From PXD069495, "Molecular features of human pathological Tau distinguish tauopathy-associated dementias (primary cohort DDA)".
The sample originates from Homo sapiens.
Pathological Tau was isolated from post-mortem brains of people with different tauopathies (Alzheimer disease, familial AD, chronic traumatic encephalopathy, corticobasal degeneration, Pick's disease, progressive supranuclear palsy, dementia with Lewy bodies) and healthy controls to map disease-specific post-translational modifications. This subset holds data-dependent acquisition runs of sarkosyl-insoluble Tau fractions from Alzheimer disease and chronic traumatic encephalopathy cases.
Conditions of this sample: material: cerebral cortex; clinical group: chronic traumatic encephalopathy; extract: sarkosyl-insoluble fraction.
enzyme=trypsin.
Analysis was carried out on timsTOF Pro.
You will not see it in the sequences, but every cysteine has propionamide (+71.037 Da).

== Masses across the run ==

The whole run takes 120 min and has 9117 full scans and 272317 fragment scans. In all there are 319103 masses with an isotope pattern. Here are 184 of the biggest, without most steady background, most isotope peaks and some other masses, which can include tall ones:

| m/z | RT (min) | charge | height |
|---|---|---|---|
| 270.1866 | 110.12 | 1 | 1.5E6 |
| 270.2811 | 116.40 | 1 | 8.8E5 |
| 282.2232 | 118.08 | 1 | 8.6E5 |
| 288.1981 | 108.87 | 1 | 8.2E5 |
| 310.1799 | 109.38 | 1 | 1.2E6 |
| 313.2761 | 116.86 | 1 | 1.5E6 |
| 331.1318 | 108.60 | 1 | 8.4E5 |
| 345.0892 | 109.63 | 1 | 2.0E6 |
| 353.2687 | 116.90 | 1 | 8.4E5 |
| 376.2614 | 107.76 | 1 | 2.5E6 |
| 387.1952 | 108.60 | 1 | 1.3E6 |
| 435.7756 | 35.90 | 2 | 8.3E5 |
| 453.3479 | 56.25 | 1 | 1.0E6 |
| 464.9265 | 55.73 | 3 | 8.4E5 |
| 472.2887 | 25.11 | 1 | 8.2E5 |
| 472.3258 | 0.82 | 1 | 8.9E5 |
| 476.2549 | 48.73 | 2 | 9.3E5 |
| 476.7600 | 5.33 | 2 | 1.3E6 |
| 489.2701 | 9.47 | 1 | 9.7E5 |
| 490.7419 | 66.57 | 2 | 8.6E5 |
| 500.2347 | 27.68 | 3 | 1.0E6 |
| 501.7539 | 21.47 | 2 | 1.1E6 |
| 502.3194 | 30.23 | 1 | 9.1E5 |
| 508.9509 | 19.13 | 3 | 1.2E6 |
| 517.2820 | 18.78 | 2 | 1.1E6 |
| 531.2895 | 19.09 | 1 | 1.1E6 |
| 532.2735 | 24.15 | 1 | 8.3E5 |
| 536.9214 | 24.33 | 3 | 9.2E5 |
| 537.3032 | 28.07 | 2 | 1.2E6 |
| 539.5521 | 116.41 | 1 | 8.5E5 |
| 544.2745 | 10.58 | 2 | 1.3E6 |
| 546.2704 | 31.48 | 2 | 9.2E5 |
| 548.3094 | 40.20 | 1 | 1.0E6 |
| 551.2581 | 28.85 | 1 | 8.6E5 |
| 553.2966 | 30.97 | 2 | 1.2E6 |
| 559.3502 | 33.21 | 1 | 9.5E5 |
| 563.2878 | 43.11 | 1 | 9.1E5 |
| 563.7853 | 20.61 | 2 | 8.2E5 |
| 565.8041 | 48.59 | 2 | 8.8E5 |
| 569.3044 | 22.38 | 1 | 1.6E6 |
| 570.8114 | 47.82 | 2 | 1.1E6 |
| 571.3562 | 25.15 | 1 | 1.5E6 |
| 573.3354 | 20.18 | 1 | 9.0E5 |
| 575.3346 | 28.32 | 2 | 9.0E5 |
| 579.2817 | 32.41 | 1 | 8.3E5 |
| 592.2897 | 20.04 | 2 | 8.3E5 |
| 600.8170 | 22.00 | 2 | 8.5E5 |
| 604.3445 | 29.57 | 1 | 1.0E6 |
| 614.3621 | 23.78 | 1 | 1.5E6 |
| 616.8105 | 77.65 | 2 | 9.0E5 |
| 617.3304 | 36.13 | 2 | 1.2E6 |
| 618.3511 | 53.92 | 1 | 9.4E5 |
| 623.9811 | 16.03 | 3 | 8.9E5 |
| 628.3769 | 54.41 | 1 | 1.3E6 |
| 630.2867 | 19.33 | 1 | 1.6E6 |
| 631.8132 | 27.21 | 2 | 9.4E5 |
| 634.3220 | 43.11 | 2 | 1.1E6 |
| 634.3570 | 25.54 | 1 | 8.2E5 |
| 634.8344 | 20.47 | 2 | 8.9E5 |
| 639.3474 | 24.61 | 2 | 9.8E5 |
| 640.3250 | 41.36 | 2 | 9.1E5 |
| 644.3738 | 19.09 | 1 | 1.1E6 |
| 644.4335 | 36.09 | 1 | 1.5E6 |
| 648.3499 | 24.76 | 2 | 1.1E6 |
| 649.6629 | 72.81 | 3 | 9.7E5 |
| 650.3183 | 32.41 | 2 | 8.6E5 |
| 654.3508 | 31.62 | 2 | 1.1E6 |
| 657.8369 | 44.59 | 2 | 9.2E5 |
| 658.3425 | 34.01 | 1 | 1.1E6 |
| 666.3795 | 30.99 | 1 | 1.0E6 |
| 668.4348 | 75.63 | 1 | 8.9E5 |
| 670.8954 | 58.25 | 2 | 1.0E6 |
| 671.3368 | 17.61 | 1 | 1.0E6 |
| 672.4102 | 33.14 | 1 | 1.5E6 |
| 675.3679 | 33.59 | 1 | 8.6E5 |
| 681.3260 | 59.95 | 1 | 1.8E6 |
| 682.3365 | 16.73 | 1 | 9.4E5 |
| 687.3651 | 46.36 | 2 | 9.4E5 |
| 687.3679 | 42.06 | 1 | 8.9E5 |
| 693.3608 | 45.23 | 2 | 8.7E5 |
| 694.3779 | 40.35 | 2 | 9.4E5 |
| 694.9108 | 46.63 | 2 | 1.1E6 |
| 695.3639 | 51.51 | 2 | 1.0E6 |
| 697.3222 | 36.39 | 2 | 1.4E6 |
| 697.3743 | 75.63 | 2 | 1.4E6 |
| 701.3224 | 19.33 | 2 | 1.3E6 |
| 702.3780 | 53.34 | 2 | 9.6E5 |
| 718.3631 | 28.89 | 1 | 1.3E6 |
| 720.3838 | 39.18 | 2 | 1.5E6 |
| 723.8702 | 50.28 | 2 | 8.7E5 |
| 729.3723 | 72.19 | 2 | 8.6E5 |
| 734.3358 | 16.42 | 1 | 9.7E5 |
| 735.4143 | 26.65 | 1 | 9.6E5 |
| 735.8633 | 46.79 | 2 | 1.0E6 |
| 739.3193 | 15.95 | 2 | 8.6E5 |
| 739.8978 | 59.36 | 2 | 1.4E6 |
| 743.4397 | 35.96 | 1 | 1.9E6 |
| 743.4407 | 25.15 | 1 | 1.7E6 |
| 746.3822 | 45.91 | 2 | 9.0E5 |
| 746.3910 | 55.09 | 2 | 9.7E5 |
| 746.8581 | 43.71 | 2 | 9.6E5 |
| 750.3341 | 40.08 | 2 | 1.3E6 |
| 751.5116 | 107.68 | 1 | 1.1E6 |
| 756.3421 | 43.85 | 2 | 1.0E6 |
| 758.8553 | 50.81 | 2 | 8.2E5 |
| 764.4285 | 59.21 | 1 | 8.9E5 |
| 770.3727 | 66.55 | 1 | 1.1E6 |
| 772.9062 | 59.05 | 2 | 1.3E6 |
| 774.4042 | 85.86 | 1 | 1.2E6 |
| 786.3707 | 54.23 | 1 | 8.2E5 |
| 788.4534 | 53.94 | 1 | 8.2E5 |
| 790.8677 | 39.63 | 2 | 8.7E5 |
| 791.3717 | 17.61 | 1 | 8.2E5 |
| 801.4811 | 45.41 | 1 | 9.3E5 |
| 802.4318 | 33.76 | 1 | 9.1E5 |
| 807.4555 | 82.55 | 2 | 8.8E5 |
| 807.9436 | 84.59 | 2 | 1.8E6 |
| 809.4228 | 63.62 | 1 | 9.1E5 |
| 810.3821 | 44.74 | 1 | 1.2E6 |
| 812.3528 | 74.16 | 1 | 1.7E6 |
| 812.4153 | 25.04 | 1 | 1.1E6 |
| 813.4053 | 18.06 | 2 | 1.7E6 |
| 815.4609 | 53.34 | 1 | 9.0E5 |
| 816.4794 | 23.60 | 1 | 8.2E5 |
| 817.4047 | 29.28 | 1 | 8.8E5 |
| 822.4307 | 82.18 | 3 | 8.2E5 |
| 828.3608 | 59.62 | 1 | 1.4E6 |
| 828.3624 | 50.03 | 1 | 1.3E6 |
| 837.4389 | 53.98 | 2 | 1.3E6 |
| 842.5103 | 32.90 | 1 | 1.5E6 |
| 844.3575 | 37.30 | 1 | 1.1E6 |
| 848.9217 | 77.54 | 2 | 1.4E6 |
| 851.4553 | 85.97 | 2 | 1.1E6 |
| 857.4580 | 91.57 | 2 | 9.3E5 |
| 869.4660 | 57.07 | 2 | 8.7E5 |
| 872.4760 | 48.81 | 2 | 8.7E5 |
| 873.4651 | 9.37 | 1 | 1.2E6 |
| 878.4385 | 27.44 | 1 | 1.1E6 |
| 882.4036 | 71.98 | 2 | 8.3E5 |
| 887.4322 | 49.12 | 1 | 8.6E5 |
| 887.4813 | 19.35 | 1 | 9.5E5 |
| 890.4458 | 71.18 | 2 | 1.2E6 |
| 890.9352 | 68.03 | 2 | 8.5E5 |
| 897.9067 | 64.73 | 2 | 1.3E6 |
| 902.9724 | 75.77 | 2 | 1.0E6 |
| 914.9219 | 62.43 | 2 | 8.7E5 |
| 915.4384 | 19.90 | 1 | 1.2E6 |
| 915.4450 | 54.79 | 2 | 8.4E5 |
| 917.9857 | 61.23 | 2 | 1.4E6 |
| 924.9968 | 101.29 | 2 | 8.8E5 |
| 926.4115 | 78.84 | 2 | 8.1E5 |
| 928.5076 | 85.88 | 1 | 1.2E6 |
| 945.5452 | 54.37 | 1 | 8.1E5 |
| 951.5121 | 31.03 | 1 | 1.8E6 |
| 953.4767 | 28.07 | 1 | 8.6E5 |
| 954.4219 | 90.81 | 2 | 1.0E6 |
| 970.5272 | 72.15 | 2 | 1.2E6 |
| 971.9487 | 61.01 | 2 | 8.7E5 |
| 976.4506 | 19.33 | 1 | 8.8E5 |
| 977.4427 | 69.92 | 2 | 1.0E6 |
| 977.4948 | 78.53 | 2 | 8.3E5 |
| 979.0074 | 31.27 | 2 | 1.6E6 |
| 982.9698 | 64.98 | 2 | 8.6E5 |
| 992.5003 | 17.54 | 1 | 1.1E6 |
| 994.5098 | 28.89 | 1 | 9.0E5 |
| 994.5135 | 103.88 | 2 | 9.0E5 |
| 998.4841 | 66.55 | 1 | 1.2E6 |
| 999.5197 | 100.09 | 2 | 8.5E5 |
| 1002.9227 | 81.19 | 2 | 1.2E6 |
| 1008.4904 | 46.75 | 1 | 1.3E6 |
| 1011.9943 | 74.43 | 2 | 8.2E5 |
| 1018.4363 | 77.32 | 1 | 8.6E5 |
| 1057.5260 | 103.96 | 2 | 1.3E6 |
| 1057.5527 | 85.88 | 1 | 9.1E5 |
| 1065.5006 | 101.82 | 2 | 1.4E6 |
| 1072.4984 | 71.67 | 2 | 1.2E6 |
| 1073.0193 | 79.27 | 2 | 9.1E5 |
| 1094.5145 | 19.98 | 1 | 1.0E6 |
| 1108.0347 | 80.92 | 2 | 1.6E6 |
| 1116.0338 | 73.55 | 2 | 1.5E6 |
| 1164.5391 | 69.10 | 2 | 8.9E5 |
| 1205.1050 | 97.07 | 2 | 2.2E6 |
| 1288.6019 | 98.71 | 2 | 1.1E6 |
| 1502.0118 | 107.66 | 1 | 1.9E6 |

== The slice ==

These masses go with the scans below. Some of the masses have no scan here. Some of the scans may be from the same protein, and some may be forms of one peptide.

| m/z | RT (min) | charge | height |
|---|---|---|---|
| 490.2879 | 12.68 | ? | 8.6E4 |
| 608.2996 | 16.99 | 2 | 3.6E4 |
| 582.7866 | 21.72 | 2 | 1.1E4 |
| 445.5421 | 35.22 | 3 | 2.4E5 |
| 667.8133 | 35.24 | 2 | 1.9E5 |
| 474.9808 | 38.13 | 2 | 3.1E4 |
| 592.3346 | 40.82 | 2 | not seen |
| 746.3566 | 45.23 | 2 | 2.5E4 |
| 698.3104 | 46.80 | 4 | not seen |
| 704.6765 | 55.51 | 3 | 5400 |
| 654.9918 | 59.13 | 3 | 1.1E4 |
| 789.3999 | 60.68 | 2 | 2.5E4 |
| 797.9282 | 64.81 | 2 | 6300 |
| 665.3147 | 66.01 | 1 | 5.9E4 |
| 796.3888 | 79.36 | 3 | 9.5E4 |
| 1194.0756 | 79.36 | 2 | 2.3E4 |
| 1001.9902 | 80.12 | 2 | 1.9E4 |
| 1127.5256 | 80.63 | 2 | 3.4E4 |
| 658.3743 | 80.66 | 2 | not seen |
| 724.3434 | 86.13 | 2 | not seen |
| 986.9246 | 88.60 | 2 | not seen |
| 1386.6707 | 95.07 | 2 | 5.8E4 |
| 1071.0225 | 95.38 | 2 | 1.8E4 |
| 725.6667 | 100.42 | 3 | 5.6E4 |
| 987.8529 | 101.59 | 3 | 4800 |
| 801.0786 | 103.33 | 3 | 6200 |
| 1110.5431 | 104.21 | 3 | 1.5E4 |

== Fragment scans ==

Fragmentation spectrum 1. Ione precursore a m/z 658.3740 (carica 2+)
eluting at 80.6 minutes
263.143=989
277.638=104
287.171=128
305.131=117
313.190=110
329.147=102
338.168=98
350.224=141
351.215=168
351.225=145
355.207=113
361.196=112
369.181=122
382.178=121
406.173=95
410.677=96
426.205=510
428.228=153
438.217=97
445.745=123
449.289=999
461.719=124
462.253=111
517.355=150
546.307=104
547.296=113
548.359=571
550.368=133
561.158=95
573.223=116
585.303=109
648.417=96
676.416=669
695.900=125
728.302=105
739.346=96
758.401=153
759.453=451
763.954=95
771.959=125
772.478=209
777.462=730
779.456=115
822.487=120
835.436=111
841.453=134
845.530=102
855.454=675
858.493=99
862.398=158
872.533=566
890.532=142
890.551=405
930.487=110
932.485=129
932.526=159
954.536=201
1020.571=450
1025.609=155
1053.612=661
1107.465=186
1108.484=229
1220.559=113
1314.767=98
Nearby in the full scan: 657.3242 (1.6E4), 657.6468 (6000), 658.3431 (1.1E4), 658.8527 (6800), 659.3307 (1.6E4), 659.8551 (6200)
Peak annotations: y2 = 263.143; y3 = 426.205; b3 = 350.224; b4 = 449.289; b5 = 548.359; b6 = 676.416; b7 = 777.462; b8 = 890.551; b9 = 1053.612; b7-H2O = 759.453; b8-H2O = 872.533
Peptide call: VLHVVQTLYPF
Probability correct: 99%
Lower-ranked matches: nothing close
Protein: Cytoplasmic protein NCK2 (NCK2, O43639)

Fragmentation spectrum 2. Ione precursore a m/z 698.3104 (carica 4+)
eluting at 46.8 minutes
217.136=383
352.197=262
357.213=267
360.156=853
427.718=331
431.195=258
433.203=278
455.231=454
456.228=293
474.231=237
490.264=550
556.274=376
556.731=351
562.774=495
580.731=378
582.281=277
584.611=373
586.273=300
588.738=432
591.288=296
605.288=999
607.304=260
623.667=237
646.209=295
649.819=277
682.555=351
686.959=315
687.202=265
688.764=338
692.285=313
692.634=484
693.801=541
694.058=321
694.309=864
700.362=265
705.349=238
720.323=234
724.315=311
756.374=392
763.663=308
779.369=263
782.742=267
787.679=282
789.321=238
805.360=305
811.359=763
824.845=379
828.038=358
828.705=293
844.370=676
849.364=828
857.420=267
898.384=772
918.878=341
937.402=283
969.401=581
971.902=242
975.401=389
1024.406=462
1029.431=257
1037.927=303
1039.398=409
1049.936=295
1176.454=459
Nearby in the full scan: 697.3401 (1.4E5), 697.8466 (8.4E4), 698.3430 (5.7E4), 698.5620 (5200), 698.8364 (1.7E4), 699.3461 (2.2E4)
Peak annotations: y5 = 490.264; y6 = 605.288; y7 = 720.323; y10 = 1039.398; y11 = 1176.454; y11²⁺ = 588.738; y15²⁺ = 789.321; y16²⁺ = 824.845; y18²⁺ = 918.878; y19²⁺ = 969.401; y20²⁺ = 1037.927; y20³⁺ = 692.285; y22³⁺ = 763.663; y25³⁺ = 849.364; y26³⁺ = 898.384; b3 = 360.156; b4 = 431.195; b12²⁺ = 607.304; b17³⁺ = 584.611; y10-CH4SO = 975.401; y11-CH4SO²⁺ = 556.731; y19-CH4SO²⁺ = 937.402; y20-NH3²⁺ = 1029.431; b11-H2O²⁺ = 562.774; a2 = 217.136; p-H2O⁴⁺ = 693.801; p-NH3⁴⁺ = 694.058; internal TLH = 352.197; internal AATL = 357.213; p-NH3⁴⁺ 13C = 694.309
Peptide call: PFDAATLHTSTAMAAQHGM(+15.99)DDDGTGQK
Probability correct: 99%
Lower-ranked matches: nothing close
Protein: Gelsolin (GSN, P06396)

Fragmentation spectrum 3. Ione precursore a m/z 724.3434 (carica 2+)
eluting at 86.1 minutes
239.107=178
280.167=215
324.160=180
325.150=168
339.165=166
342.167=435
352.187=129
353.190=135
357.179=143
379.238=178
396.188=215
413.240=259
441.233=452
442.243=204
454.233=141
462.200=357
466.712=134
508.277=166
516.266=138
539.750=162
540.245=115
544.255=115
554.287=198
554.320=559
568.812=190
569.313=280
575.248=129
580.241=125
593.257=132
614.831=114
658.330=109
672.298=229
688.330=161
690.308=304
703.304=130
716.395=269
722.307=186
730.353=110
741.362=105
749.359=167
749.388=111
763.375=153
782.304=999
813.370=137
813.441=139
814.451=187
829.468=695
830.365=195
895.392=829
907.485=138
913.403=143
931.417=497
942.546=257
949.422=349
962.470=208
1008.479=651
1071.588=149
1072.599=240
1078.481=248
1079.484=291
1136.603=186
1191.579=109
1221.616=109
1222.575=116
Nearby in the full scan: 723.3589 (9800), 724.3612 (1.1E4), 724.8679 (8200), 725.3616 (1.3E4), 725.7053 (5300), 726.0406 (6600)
Peak annotations: y2 = 239.107; y3 = 352.187; b3 = 357.179; b6 = 690.308; b9 = 949.422; b3-H2O = 339.165; b4-H2O = 396.188; b6-H2O = 672.298; b8-H2O = 830.365; b9-H2O = 931.417; b10-H2O = 1078.481; b10-NH3 = 1079.484; b11-H2O = 1191.579; internal QGFE = 462.200
Peptide call: EVQGFESATFLGY
Probability correct: 90%
Lower-ranked matches: nothing close
Protein: Gelsolin (GSN, P06396)

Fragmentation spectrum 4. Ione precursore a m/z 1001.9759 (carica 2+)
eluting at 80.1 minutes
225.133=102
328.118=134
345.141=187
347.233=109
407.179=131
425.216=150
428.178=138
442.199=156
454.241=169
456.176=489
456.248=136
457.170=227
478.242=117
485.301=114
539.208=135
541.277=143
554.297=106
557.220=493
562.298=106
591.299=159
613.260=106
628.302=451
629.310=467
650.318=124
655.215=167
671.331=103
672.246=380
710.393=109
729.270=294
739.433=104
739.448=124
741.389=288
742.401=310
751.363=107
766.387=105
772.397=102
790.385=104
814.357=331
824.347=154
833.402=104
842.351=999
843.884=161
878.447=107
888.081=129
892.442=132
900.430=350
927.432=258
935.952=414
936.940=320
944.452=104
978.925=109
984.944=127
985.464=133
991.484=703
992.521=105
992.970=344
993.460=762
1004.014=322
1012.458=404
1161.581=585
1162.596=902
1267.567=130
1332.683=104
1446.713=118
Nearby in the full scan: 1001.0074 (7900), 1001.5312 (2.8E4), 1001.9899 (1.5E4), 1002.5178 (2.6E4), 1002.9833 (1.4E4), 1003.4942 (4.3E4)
Peak annotations: y4 = 454.241; y5 = 541.277; y6 = 628.302; y7 = 741.389; y9 = 991.484; y11 = 1161.581; y14 = 1446.713; y18²⁺ = 944.452; b3 = 328.118; b4 = 456.176; b5 = 557.220; b6 = 672.246; b7 = 729.270; b8 = 842.351; b10 = 1012.458; b16²⁺ = 843.884; b17²⁺ = 900.430; b18²⁺ = 935.952; b5-H2O = 539.208; b6-NH3 = 655.215; b8-H2O = 824.347; b18-NH3²⁺ = 927.432; a4 = 428.178; a8 = 814.357; p-H2O²⁺ = 992.970; p-NH3²⁺ = 993.460; internal DQT = 345.141; internal LSSH = 425.216
Peptide call: DPDQTDGLGLSYLSSHIAN
Probability correct: 99%
Lower-ranked matches: nothing close
Protein: Gelsolin (GSN, P06396)

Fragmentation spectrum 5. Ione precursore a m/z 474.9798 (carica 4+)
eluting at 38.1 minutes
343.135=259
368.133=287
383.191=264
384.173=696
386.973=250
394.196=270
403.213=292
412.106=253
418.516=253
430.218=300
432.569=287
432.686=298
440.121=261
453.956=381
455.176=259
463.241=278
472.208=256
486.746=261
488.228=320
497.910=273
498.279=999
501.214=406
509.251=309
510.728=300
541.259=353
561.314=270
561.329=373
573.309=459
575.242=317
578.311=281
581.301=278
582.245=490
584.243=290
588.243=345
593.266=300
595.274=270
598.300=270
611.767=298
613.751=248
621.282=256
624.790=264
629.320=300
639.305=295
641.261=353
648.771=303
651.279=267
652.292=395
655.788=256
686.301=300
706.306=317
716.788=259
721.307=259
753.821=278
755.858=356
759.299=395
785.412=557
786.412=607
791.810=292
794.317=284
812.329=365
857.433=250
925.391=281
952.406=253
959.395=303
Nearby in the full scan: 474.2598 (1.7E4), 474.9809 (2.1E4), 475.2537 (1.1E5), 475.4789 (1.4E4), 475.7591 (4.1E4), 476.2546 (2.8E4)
Peak annotations: no ion series assigned
Peptide call: no confident match

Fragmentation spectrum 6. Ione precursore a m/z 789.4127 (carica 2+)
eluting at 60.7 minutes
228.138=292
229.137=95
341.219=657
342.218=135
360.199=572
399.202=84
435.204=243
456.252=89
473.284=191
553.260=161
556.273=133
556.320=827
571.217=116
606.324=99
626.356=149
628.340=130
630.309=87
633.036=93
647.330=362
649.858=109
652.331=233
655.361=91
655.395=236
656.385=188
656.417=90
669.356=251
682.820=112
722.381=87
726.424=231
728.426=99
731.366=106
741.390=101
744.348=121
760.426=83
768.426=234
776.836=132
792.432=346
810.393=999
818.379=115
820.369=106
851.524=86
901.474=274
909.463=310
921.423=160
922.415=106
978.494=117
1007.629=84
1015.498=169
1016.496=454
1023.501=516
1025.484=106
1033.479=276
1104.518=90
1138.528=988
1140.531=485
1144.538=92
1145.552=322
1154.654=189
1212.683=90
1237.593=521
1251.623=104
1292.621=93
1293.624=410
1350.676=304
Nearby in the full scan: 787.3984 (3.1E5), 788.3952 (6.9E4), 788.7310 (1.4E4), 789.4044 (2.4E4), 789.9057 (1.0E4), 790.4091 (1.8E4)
Peak annotations: y3 = 360.199; y4 = 473.284; y5 = 647.330; y6 = 810.393; y7 = 909.463; y8 = 1023.501; y9 = 1138.528; y10 = 1237.593; y11 = 1350.676; b2 = 228.138; b3 = 341.219; b6 = 669.356; b7 = 768.426; y4-NH3 = 456.252; y5-NH3 = 630.309; y12-NH3²⁺ = 731.366; b6-NH3 = 652.331
Peptide call: VQLVDNVYCIGQR
Probability correct: 99%
Lower-ranked matches: nothing close
Protein: Cytoplasmic protein NCK2 (NCK2, O43639)
Further peaks fit a co-eluting peptide: AVIFEDCAVPVANR/2 at m/z 787.91, with y5 = 556.320; y7 = 726.424; y9 = 1015.498; y10 = 1144.538

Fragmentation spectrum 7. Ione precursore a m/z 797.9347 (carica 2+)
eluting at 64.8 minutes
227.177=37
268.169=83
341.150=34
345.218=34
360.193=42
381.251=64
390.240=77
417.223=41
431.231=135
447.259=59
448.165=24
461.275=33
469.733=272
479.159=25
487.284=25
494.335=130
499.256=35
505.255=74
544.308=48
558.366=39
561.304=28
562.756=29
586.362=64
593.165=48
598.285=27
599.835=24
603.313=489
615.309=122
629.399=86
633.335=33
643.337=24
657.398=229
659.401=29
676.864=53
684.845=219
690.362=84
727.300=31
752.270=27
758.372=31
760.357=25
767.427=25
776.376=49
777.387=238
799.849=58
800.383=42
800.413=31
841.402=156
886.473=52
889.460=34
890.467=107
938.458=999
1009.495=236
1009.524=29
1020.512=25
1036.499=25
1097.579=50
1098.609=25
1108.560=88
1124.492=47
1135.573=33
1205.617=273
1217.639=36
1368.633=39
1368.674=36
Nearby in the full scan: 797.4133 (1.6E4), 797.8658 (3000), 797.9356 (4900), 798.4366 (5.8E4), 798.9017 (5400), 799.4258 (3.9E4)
Peak annotations: y5 = 615.309; y7 = 841.402; y8 = 938.458; y8²⁺ = 469.733; y9 = 1009.495; y9²⁺ = 505.255; y10 = 1108.560; y11 = 1205.617; y11²⁺ = 603.313; y12 = 1368.674; y12²⁺ = 684.845; b2 = 227.177; b3 = 390.240; b5 = 586.362; b6 = 657.398; y5-NH3 = 598.285; a5 = 558.366; a6 = 629.399; internal YPV = 360.193; internal YPVA = 431.231
Peptide call: LLYPVAPPEPVEDR
Probability correct: 99%
Lower-ranked matches: nothing close
Protein: Ras GTPase-activating protein 1 (RASA1, P20936)

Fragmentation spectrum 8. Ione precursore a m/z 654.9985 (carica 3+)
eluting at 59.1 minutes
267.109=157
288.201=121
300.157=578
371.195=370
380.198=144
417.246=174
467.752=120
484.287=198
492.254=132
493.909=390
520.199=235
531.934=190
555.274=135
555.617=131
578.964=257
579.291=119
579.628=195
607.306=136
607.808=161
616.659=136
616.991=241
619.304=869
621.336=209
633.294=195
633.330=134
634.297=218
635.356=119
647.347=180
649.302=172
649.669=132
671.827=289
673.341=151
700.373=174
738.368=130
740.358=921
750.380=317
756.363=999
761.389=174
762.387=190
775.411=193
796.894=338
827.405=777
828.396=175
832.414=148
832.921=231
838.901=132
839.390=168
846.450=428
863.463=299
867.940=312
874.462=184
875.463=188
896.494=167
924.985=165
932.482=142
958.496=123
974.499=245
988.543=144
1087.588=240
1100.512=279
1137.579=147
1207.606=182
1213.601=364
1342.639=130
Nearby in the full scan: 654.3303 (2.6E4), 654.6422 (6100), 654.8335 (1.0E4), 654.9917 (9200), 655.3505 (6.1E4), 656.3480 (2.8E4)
Peak annotations: y2 = 288.201; y3 = 417.246; y5 = 619.304; y6 = 756.363; y7 = 827.405; y9 = 1100.512; y10 = 1213.601; y10²⁺ = 607.306; y11 = 1342.639; y11²⁺ = 671.827; y12²⁺ = 740.358; y13²⁺ = 796.894; y14²⁺ = 832.414; y15²⁺ = 867.940; b3 = 300.157; b4 = 371.195; b6 = 621.336; b7 = 750.380; b8 = 863.463; b11 = 1207.606; internal HE = 267.109; y10²⁺ 13C = 607.808; y14²⁺ 13C = 832.921
Peptide call: DLAALHEICVAHSDELR
Probability correct: 99%
Lower-ranked matches: nothing close
Protein: Ras GTPase-activating protein 1 (RASA1, P20936)

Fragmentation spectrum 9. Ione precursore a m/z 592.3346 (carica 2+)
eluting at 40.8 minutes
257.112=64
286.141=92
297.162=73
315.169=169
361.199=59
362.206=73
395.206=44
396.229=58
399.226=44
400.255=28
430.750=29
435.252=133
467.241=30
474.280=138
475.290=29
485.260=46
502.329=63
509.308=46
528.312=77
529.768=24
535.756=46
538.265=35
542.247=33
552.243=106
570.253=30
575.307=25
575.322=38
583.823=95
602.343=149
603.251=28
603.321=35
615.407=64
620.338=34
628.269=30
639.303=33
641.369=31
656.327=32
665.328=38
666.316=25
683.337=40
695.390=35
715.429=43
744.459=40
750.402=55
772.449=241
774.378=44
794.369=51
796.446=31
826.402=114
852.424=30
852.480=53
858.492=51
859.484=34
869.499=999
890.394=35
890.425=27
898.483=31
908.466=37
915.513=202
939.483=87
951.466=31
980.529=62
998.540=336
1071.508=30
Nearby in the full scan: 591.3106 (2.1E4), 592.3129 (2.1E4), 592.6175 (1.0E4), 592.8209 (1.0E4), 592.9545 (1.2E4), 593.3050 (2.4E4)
Peak annotations: y2 = 361.199; y3 = 474.280; y4 = 602.343; y5 = 715.429; y6 = 772.449; y7 = 869.499; y7²⁺ = 435.252; y8 = 998.540; b3 = 315.169; y7-NH3 = 852.480; y8-H2O = 980.529; p-NH3²⁺ = 583.823; internal PGLQI = 509.308; internal PGLQIW = 695.390
Peptide call: GKEPGLQIWR
Probability correct: 99%
Lower-ranked matches: nothing close
Protein: Gelsolin (GSN, P06396)

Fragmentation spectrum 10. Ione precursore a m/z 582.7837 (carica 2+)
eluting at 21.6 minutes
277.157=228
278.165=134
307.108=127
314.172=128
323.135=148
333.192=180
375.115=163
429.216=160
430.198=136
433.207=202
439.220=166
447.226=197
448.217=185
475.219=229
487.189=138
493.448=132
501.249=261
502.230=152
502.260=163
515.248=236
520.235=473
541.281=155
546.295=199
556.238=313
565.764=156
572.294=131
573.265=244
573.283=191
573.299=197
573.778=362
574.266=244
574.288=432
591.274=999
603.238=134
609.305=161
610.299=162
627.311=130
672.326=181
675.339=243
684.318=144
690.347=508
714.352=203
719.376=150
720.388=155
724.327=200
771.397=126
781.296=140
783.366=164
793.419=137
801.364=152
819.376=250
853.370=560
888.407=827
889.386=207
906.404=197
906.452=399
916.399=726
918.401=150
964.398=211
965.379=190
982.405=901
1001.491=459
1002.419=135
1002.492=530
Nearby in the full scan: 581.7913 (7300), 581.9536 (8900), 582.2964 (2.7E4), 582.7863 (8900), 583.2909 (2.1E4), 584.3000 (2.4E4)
Peak annotations: y4 = 433.207; y5 = 520.235; y6 = 591.274; y7 = 690.347; y9 = 888.407; y10 = 1001.491; y10²⁺ = 501.249; b2 = 277.157; b4 = 475.219; b5 = 574.288; y5-H2O = 502.230; y6-H2O = 573.265; y7-H2O = 672.326; y8-H2O = 783.366; b6-H2O = 627.311; b7-H2O = 714.352; a4 = 447.226; a5 = 546.295; p-H2O²⁺ = 573.778; p-NH3²⁺ = 574.266; y10 13C = 1002.492
Peptide call: YLSE(-18.01)VASGDNK
Probability correct: 50%
Lower-ranked matches: YLS(-18.01)EVASGDNK (prob. 35%)
The fragments leave the site open.
Protein: 14-3-3 protein beta/alpha (YWHAB, P31946)

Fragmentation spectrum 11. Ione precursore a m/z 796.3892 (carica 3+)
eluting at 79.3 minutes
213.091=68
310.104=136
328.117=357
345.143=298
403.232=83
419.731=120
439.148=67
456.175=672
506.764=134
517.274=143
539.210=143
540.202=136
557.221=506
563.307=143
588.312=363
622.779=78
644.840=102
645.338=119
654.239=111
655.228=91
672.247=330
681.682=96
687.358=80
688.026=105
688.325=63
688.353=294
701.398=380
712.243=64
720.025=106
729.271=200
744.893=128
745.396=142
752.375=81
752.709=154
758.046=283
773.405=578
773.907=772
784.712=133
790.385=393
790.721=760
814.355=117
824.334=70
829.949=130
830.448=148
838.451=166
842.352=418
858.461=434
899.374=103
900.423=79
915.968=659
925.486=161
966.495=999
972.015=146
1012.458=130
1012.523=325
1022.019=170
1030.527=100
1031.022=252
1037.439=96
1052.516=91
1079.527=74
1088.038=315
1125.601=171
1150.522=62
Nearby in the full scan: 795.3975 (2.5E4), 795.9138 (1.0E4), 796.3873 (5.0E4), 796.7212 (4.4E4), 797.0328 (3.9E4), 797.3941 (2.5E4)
Compared with scan 4, the neutral mass is about 384.21 Da heavier. The peaks in common include that scan's b3, b4, b5, b6, b7, b8, b10 and b17²⁺. Moved by the same mass: that scan's y4 to 838.451 (y7 here), y5 to 925.486 (y8 here), y6 to 1012.523 (y9 here), y7 to 1125.601 (y10 here).
Peak annotations: y3 = 403.232; y4 = 517.274; y5 = 588.312; y6 = 701.398; y7 = 838.451; y7²⁺ = 419.731; y8 = 925.486; y9 = 1012.523; y9²⁺ = 506.764; y10 = 1125.601; y10²⁺ = 563.307; y11²⁺ = 644.840; y12²⁺ = 688.353; y13²⁺ = 744.893; y14²⁺ = 773.405; y15²⁺ = 829.949; y16²⁺ = 858.461; y17²⁺ = 915.968; y18²⁺ = 966.495; y19²⁺ = 1030.527; y20²⁺ = 1088.038; y21³⁺ = 758.046; b2 = 213.091; b3 = 328.117; b4 = 456.175; b5 = 557.221; b6 = 672.247; b7 = 729.271; b8 = 842.352; b9 = 899.374; b10 = 1012.458; b17²⁺ = 900.423; y19-NH3²⁺ = 1022.019; y20-NH3²⁺ = 1079.527; b3-H2O = 310.104; b4-NH3 = 439.148; b5-H2O = 539.210; b5-NH3 = 540.202; b6-H2O = 654.239; b6-NH3 = 655.228; b7-NH3 = 712.243; b8-H2O = 824.334; a8 = 814.355; p-H2O³⁺ = 790.385; p-NH3³⁺ = 790.721; internal DQT = 345.143; y11²⁺ 13C = 645.338; y13²⁺ 13C = 745.396; y14²⁺ 13C = 773.907; y15²⁺ 13C = 830.448
Peptide call: DPDQTDGLGLSYLSSHIANVER
Probability correct: 95%
Lower-ranked matches: nothing close
Protein: Gelsolin (GSN, P06396)

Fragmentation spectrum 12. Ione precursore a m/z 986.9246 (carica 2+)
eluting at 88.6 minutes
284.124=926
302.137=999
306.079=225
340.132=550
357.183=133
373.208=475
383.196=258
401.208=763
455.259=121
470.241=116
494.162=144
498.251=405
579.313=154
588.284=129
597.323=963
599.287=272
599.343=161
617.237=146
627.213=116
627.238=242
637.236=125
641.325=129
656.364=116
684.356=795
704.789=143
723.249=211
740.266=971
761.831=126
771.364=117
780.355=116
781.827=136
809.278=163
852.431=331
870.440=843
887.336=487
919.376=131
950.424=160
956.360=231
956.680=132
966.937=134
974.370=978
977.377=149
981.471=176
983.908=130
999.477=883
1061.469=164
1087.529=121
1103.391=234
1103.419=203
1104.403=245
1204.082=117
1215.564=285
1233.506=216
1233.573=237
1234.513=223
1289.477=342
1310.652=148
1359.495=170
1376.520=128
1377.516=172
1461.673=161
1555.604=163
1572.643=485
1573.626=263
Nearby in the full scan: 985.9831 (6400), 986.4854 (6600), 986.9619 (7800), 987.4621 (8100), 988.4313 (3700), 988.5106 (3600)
Peak annotations: y2 = 340.132; y6 = 740.266; y7 = 887.336; y8 = 974.370; y9 = 1103.419; y10 = 1289.477; y11 = 1376.520; y13 = 1572.643; b3 = 302.137; b4 = 401.208; b5 = 498.251; b6 = 597.323; b7 = 684.356; b8 = 870.440; b9 = 999.477; b11 = 1233.573; b13 = 1461.673; y4-H2O = 494.162; y6-NH3 = 723.249; y8-H2O = 956.360; y11-NH3 = 1359.495; y13-NH3 = 1555.604; b3-H2O = 284.124; b4-H2O = 383.196; b6-H2O = 579.313; b8-H2O = 852.431; b9-H2O = 981.471; b11-H2O = 1215.564; a4 = 373.208; a7 = 656.364; internal PVSW = 470.241; y11 13C = 1377.516
Peptide call: ATEVPVSWESFNNGDCF
Probability correct: 99%
Lower-ranked matches: nothing close
Protein: Gelsolin (GSN, P06396)

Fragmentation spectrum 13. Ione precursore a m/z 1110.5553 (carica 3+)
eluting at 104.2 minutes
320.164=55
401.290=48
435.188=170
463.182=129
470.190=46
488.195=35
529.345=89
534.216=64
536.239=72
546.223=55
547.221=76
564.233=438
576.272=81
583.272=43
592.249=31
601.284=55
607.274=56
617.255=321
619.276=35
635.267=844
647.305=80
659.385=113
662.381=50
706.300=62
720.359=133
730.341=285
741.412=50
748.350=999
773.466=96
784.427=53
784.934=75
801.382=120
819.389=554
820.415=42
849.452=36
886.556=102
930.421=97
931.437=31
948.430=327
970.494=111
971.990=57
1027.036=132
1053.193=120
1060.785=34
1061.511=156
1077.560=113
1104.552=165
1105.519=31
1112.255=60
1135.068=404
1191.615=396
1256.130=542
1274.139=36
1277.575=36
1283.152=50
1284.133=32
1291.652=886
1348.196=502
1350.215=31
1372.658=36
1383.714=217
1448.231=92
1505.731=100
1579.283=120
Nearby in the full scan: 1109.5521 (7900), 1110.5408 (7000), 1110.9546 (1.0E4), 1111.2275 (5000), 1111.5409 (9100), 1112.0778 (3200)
Peak annotations: y3 = 401.290; y4 = 529.345; y6 = 773.466; y7 = 886.556; y11²⁺ = 659.385; y13²⁺ = 784.427; y16²⁺ = 970.494; y17²⁺ = 1027.036; y18²⁺ = 1077.560; y19²⁺ = 1135.068; y20²⁺ = 1191.615; y21²⁺ = 1256.130; y22²⁺ = 1291.652; y23²⁺ = 1348.196; y24²⁺ = 1383.714; y25²⁺ = 1448.231; y26²⁺ = 1505.731; y27²⁺ = 1579.283; y27³⁺ = 1053.193; b3 = 320.164; b4 = 435.188; b5 = 564.233; b6 = 635.267; b7 = 748.350; b8 = 819.389; b9 = 948.430; b10 = 1061.511; b12 = 1277.575; y22-NH3²⁺ = 1283.152; b5-H2O = 546.223; b6-H2O = 617.255; b7-H2O = 730.341; b8-H2O = 801.382; b9-H2O = 930.421; b13-H2O = 1372.658; a5 = 536.239; a6 = 607.274; a7 = 720.359; p-H2O³⁺ = 1104.552; internal AFDE = 463.182; y13²⁺ 13C = 784.934
Peptide call: TAFDEAIAELDTLNEESYKDSTLIMQLLR
Probability correct: 99%
Lower-ranked matches: nothing close
Protein: 14-3-3 protein beta/alpha (YWHAB, P31946)

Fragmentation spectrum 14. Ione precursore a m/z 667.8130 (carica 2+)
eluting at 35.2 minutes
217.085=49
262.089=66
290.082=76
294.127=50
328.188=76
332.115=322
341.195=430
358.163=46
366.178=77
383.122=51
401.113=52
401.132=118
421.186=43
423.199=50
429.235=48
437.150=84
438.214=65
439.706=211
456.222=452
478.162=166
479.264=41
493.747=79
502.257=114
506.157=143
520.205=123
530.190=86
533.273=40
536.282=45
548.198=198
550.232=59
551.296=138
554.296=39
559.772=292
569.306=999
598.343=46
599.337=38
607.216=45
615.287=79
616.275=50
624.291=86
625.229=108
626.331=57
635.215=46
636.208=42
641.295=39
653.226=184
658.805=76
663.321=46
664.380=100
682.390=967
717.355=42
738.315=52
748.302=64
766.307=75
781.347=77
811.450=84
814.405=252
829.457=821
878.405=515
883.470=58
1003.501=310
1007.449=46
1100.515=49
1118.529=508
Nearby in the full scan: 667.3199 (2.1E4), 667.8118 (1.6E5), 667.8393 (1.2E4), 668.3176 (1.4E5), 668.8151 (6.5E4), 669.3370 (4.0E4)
Peak annotations: y3 = 341.195; y4 = 456.222; y5 = 569.306; y6 = 682.390; y7 = 829.457; y8 = 1003.501; y8²⁺ = 502.257; y9 = 1118.529; y9²⁺ = 559.772; y10²⁺ = 624.291; b2 = 217.085; b4 = 506.157; b5 = 653.226; b6 = 766.307; y4-H2O = 438.214; y5-H2O = 551.296; y6-H2O = 664.380; y7-H2O = 811.450; y8-NH3²⁺ = 493.747; y9-H2O = 1100.515; y10-H2O²⁺ = 615.287; b5-H2O = 635.215; b6-H2O = 748.302; a4 = 478.162; a5 = 625.229; a6 = 738.315; p-H2O²⁺ = 658.805; internal DC = 290.082; internal LDH = 366.178; internal LDHG = 423.199; internal DCF = 437.150; internal ILDH = 479.264; internal DCFI = 550.232
Peptide call: SEDCFILDHGK
Probability correct: 99%
Lower-ranked matches: nothing close
Protein: Gelsolin (GSN, P06396)

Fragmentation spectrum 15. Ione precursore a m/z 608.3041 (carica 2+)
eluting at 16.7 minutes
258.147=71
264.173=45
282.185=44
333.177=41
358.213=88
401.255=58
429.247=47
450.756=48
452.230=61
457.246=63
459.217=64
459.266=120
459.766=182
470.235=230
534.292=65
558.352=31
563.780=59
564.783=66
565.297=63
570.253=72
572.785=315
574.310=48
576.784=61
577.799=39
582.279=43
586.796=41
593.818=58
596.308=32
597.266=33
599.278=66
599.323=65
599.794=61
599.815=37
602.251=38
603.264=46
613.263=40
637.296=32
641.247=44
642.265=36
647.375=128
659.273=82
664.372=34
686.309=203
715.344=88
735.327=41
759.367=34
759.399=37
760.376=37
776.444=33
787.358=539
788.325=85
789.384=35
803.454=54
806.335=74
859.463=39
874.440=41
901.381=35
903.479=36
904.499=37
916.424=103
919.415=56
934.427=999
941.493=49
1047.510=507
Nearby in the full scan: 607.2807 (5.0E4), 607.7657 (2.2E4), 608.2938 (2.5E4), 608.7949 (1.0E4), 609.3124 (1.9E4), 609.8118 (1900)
Peak annotations: y3 = 333.177; y4 = 470.235; y5 = 599.278; y6 = 686.309; y7 = 787.358; y8 = 934.427; y9 = 1047.510; y10²⁺ = 572.785; b4 = 429.247; y2-H2O = 258.147; y4-H2O = 452.230; y8-H2O = 916.424; y10-H2O²⁺ = 563.780; b3-H2O = 264.173; b6-H2O = 599.323; a4 = 401.255; p-NH3²⁺ = 599.794; internal PIF = 358.213
Peptide call: APIFTSEHGEK
Probability correct: 99%
Lower-ranked matches: nothing close
Protein: Cytoplasmic protein NCK2 (NCK2, O43639)

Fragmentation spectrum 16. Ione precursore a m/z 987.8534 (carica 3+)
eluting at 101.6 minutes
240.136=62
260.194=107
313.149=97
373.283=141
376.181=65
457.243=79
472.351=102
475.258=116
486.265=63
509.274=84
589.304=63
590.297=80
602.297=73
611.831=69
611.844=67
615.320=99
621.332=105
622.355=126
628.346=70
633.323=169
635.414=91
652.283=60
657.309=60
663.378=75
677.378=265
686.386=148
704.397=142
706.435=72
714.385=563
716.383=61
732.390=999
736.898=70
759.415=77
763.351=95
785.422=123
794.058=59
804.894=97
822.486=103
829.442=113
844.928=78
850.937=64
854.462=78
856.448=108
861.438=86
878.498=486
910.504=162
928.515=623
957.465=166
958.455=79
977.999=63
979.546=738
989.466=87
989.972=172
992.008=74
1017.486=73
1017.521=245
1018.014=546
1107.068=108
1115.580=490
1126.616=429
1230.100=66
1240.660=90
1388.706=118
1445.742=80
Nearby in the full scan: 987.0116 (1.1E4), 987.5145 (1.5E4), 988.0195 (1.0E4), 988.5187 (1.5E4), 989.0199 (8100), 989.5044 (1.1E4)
Peak annotations: y2 = 260.194; y3 = 373.283; y4 = 472.351; y5 = 635.414; y8 = 878.498; y9 = 979.546; y12 = 1388.706; y13 = 1445.742; y14²⁺ = 804.894; y15²⁺ = 861.438; y18²⁺ = 1017.521; y20²⁺ = 1115.580; b5 = 633.323; b6 = 732.390; b7 = 829.442; b8 = 928.515; b10 = 1126.616; b11 = 1240.660; b12²⁺ = 677.378; b15²⁺ = 844.928; b17²⁺ = 992.008; y11-H2O²⁺ = 628.346; y20-NH3²⁺ = 1107.068; b2-H2O = 240.136; b5-H2O = 615.320; b6-H2O = 714.385; b8-H2O = 910.504; b11-H2O²⁺ = 611.831; a6 = 704.397; internal PTN = 313.149; internal FDLV = 475.258; internal PVPTN = 509.274; internal PVPTNL = 622.355; y18²⁺ 13C = 1018.014
Peptide call: EKFDLVPVPTNLYGDFFTGDAYVILK
Probability correct: 99%
Lower-ranked matches: nothing close
Protein: Gelsolin (GSN, P06396)

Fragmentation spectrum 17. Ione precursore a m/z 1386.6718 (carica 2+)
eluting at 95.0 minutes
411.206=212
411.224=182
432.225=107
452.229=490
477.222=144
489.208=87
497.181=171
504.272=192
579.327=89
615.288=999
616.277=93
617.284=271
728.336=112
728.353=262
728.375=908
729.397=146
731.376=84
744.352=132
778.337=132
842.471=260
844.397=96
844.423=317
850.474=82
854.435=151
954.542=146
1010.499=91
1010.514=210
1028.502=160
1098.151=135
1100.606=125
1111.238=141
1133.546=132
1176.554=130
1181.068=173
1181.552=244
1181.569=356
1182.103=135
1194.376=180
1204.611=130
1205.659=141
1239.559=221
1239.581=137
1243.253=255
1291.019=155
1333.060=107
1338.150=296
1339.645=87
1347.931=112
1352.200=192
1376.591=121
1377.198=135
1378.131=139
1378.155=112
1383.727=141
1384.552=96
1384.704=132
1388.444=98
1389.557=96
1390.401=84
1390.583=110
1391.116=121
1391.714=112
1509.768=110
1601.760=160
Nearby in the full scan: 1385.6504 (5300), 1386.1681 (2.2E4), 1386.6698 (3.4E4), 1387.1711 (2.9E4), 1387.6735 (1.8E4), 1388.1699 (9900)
Peak annotations: y3 = 452.229; y4 = 615.288; y5 = 728.375; y7 = 954.542; y20²⁺ = 1181.068; b4 = 411.224; b10 = 1028.502; b10-H2O = 1010.499; y20²⁺ 13C = 1181.569
Peptide call: VPVDPATYGQFYGGDSYIILYNYR isolated at M+1
Probability correct: 65%
Lower-ranked matches: other (prob. 35%)
Protein: Gelsolin (GSN, P06396), if the peptide is right

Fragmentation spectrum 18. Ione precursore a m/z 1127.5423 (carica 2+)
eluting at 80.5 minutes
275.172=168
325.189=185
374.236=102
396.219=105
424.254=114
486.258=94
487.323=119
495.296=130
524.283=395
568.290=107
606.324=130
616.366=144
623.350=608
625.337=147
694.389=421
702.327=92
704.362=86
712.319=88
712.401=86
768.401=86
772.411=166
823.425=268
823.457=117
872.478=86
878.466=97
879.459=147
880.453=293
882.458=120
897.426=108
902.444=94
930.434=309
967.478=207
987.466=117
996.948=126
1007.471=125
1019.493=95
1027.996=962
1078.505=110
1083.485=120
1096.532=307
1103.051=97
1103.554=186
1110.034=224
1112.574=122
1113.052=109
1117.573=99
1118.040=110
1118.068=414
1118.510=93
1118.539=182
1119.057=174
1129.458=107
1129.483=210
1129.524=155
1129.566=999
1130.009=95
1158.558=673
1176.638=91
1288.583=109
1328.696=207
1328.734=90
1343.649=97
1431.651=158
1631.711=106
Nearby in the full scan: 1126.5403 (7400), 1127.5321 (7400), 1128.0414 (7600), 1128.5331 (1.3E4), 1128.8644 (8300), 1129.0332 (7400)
Peak annotations: no ion series assigned
Peptide call: unidentified

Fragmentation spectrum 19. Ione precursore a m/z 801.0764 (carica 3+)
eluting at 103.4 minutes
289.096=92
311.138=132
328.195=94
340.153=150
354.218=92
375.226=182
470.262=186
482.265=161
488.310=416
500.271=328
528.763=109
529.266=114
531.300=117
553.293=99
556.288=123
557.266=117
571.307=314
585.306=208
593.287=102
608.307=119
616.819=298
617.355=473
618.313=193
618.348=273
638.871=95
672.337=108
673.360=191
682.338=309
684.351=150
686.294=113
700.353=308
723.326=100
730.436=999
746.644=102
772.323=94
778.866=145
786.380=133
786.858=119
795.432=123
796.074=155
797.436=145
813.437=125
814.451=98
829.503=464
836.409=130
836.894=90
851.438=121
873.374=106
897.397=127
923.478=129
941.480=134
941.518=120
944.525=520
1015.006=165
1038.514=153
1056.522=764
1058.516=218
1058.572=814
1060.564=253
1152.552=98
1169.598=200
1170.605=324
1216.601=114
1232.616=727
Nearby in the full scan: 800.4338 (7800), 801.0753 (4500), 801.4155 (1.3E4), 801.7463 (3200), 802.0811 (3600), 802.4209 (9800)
Peak annotations: y3 = 375.226; y4 = 488.310; y5 = 617.355; y6 = 730.436; y7 = 829.503; y8 = 944.525; y9 = 1058.572; y10 = 1232.616; y10²⁺ = 616.819; y11²⁺ = 673.360; y14²⁺ = 851.438; b4 = 500.271; b5 = 571.307; b6 = 700.353; b7 = 813.437; b8 = 941.480; b9 = 1056.522; b9²⁺ = 528.763; b10 = 1169.598; b10²⁺ = 585.306; b11²⁺ = 672.337; b13²⁺ = 786.858; b14²⁺ = 836.409; y10-NH3²⁺ = 608.307; y13-NH3²⁺ = 786.380; b4-H2O = 482.265; b5-H2O = 553.293; b6-H2O = 682.338; b7-H2O = 795.432; b8-H2O = 923.478; b9-H2O = 1038.514; internal CN = 289.096; internal LQDI = 470.262; b9²⁺ 13C = 529.266
Peptide call: EKIEAELQDICNDVLELLDK
Probability correct: 99%
Lower-ranked matches: nothing close
Protein: 14-3-3 protein beta/alpha (YWHAB, P31946)

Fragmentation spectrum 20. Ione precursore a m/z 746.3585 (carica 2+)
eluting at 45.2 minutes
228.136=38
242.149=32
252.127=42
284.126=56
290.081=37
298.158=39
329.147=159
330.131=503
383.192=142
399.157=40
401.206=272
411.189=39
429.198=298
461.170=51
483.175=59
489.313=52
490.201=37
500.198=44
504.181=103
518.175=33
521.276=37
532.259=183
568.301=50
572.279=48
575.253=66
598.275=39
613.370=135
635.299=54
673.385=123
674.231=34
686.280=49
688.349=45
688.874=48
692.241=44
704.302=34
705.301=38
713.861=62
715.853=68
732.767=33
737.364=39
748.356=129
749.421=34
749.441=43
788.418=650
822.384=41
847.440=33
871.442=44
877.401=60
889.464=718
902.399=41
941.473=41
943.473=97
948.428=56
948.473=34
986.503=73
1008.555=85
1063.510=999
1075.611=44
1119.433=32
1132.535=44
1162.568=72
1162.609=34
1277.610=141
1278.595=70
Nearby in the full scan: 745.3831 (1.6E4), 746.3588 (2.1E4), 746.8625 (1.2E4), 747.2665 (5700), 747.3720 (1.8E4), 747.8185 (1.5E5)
Peak annotations: y9 = 1063.510; y9²⁺ = 532.259; y10 = 1162.568; b3 = 330.131; b4 = 429.198; b4-H2O = 411.189; a4 = 401.206; internal AVA = 242.149
Peptide call: EEAVALLSNDECK
Probability correct: 30%
Lower-ranked matches: other (prob. 70%)
Protein: PDZ domain-containing RING finger protein 4 (PDZRN4, Q6ZMN7), if the peptide is right

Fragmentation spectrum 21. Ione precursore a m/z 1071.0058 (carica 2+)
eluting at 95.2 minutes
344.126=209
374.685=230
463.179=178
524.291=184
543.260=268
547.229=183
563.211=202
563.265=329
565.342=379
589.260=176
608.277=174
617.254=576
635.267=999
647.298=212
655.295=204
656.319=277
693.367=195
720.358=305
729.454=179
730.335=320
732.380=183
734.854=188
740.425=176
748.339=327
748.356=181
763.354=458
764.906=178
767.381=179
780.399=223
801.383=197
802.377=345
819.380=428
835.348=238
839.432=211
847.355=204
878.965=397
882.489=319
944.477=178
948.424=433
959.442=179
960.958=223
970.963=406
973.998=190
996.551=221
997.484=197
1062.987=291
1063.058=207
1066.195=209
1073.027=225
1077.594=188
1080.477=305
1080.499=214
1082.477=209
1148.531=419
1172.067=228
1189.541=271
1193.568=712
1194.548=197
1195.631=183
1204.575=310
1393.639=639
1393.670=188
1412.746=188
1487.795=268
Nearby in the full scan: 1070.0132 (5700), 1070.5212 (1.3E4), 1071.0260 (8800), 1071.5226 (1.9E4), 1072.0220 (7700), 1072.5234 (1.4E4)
Peak annotations: no ion series assigned
Peptide call: no reliable match

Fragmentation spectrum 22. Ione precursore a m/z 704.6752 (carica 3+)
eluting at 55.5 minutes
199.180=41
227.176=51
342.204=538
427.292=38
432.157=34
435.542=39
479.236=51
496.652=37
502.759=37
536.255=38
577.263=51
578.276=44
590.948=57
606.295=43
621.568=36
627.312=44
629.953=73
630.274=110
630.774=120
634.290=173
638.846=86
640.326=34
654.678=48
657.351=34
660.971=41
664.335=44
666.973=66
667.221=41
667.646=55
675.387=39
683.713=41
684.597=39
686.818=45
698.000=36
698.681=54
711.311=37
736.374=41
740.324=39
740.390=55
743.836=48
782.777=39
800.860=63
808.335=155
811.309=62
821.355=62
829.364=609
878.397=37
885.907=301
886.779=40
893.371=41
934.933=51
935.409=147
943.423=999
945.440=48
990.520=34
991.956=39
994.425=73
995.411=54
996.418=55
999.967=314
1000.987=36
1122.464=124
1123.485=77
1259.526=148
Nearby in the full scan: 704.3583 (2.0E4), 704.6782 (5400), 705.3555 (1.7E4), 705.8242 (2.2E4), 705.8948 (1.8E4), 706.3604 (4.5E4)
Peak annotations: y5 = 577.263; y6 = 634.290; y7 = 808.335; y8 = 994.425; y9 = 1122.464; y10 = 1259.526; y10²⁺ = 630.274; y11²⁺ = 686.818; y12²⁺ = 743.836; y13²⁺ = 800.860; y14²⁺ = 829.364; y15²⁺ = 885.907; y16²⁺ = 943.423; y17²⁺ = 999.967; b2 = 227.176; b3 = 342.204; b7 = 740.390; b9 = 990.520; a2 = 199.180; p-H2O³⁺ = 698.681; internal NNIH = 479.236; y10²⁺ 13C = 630.774
Peptide call: ILDLGNNIHQWCGSNSNR
Probability correct: 99%
Lower-ranked matches: nothing close
Protein: Gelsolin (GSN, P06396)

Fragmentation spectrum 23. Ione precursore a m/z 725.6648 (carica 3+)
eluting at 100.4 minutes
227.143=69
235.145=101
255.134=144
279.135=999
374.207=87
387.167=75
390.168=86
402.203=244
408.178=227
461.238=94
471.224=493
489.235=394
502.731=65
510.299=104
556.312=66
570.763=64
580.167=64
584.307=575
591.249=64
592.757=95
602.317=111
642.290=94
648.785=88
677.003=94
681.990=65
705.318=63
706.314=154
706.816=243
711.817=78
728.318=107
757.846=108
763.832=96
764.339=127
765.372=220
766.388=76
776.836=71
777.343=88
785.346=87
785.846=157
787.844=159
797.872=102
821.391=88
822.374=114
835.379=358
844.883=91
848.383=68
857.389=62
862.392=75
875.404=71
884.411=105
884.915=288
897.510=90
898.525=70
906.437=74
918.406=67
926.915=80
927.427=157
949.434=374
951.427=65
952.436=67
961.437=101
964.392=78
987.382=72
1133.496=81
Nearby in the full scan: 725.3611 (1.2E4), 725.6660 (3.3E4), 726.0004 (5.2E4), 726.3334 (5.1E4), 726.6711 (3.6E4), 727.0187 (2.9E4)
Peak annotations: y7 = 764.339; y15²⁺ = 728.318; b8 = 821.391; b9 = 952.436; b15²⁺ = 706.314; y9-NH3 = 918.406; b8-H2O²⁺ = 402.203; b15²⁺ 13C = 706.816
Peptide call: RKM(+15.99)SGGSTMSSGGGNTNNSNSK
Probability correct: 45%
Lower-ranked matches: RKMSGGSTM(+15.99)SSGGGNTNNSNSK (prob. 15%); other (prob. 40%)
The fragments leave the site open.
Protein: LIM domain-binding protein 1 (LDB1, Q86U70), if the peptide is right

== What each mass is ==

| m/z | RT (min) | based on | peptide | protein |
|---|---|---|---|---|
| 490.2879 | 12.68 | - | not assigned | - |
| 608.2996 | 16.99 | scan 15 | APIFTSEHGEK | NCK2 |
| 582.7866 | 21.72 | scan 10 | YLSE(-18.01)VASGDNK (site uncertain) | YWHAB |
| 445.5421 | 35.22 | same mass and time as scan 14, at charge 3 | SEDCFILDHGK | GSN |
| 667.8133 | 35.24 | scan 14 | SEDCFILDHGK | GSN |
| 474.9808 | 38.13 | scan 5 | not assigned | - |
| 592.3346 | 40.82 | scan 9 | GKEPGLQIWR | GSN |
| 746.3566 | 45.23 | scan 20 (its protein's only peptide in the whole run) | EEAVALLSNDECK (only a guess) | PDZRN4, if the peptide is right (rests on one peptide) |
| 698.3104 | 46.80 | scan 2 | PFDAATLHTSTAMAAQHGM(+15.99)DDDGTGQK | GSN |
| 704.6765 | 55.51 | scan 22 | ILDLGNNIHQWCGSNSNR | GSN |
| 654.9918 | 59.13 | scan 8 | DLAALHEICVAHSDELR | RASA1 |
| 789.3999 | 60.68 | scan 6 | VQLVDNVYCIGQR | NCK2 |
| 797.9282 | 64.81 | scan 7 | LLYPVAPPEPVEDR | RASA1 |
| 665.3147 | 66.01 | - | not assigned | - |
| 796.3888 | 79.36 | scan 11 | DPDQTDGLGLSYLSSHIANVER | GSN |
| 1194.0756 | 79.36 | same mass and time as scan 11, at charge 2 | DPDQTDGLGLSYLSSHIANVER | GSN |
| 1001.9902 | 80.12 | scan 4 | DPDQTDGLGLSYLSSHIAN | GSN |
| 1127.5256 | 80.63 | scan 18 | not assigned | - |
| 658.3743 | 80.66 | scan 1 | VLHVVQTLYPF | NCK2 |
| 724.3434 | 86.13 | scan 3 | EVQGFESATFLGY | GSN |
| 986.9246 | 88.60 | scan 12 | ATEVPVSWESFNNGDCF | GSN |
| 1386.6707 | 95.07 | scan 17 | VPVDPATYGQFYGGDSYIILYNYR isolated at M+1 (uncertain) | GSN, if the peptide is right |
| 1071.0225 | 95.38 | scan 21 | not assigned | - |
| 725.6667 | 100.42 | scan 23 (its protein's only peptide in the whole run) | RKM(+15.99)SGGSTMSSGGGNTNNSNSK (only a guess) | LDB1, if the peptide is right (rests on one peptide) |
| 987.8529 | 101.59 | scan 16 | EKFDLVPVPTNLYGDFFTGDAYVILK | GSN |
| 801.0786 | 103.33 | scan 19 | EKIEAELQDICNDVLELLDK | YWHAB |
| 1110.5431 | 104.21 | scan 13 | TAFDEAIAELDTLNEESYKDSTLIMQLLR | YWHAB |

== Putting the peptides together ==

- Scans 1, 6 and 15: 3 peptides of Cytoplasmic protein NCK2 (NCK2, O43639). These scans cover residues 196-206, 335-347 and 362-372 of its 380 residues.
- Scans 2, 3, 4, 9, 11, 12, 14, 16 and 22: 9 peptides of Gelsolin (GSN, P06396). These scans cover residues 63-72, 74-99, 148-160, 200-234, 328-338, 398-419 and 421-447 of its 782 residues. Scan 17 may belong here too.
- Scans 7 and 8: 2 peptides of Ras GTPase-activating protein 1 (RASA1, P20936). These scans cover residues 268-281 and 994-1010 of its 1047 residues.
- Scans 10, 13 and 19: 3 peptides of 14-3-3 protein beta/alpha (YWHAB, P31946). These scans cover residues 86-105, 130-140 and 196-224 of its 246 residues.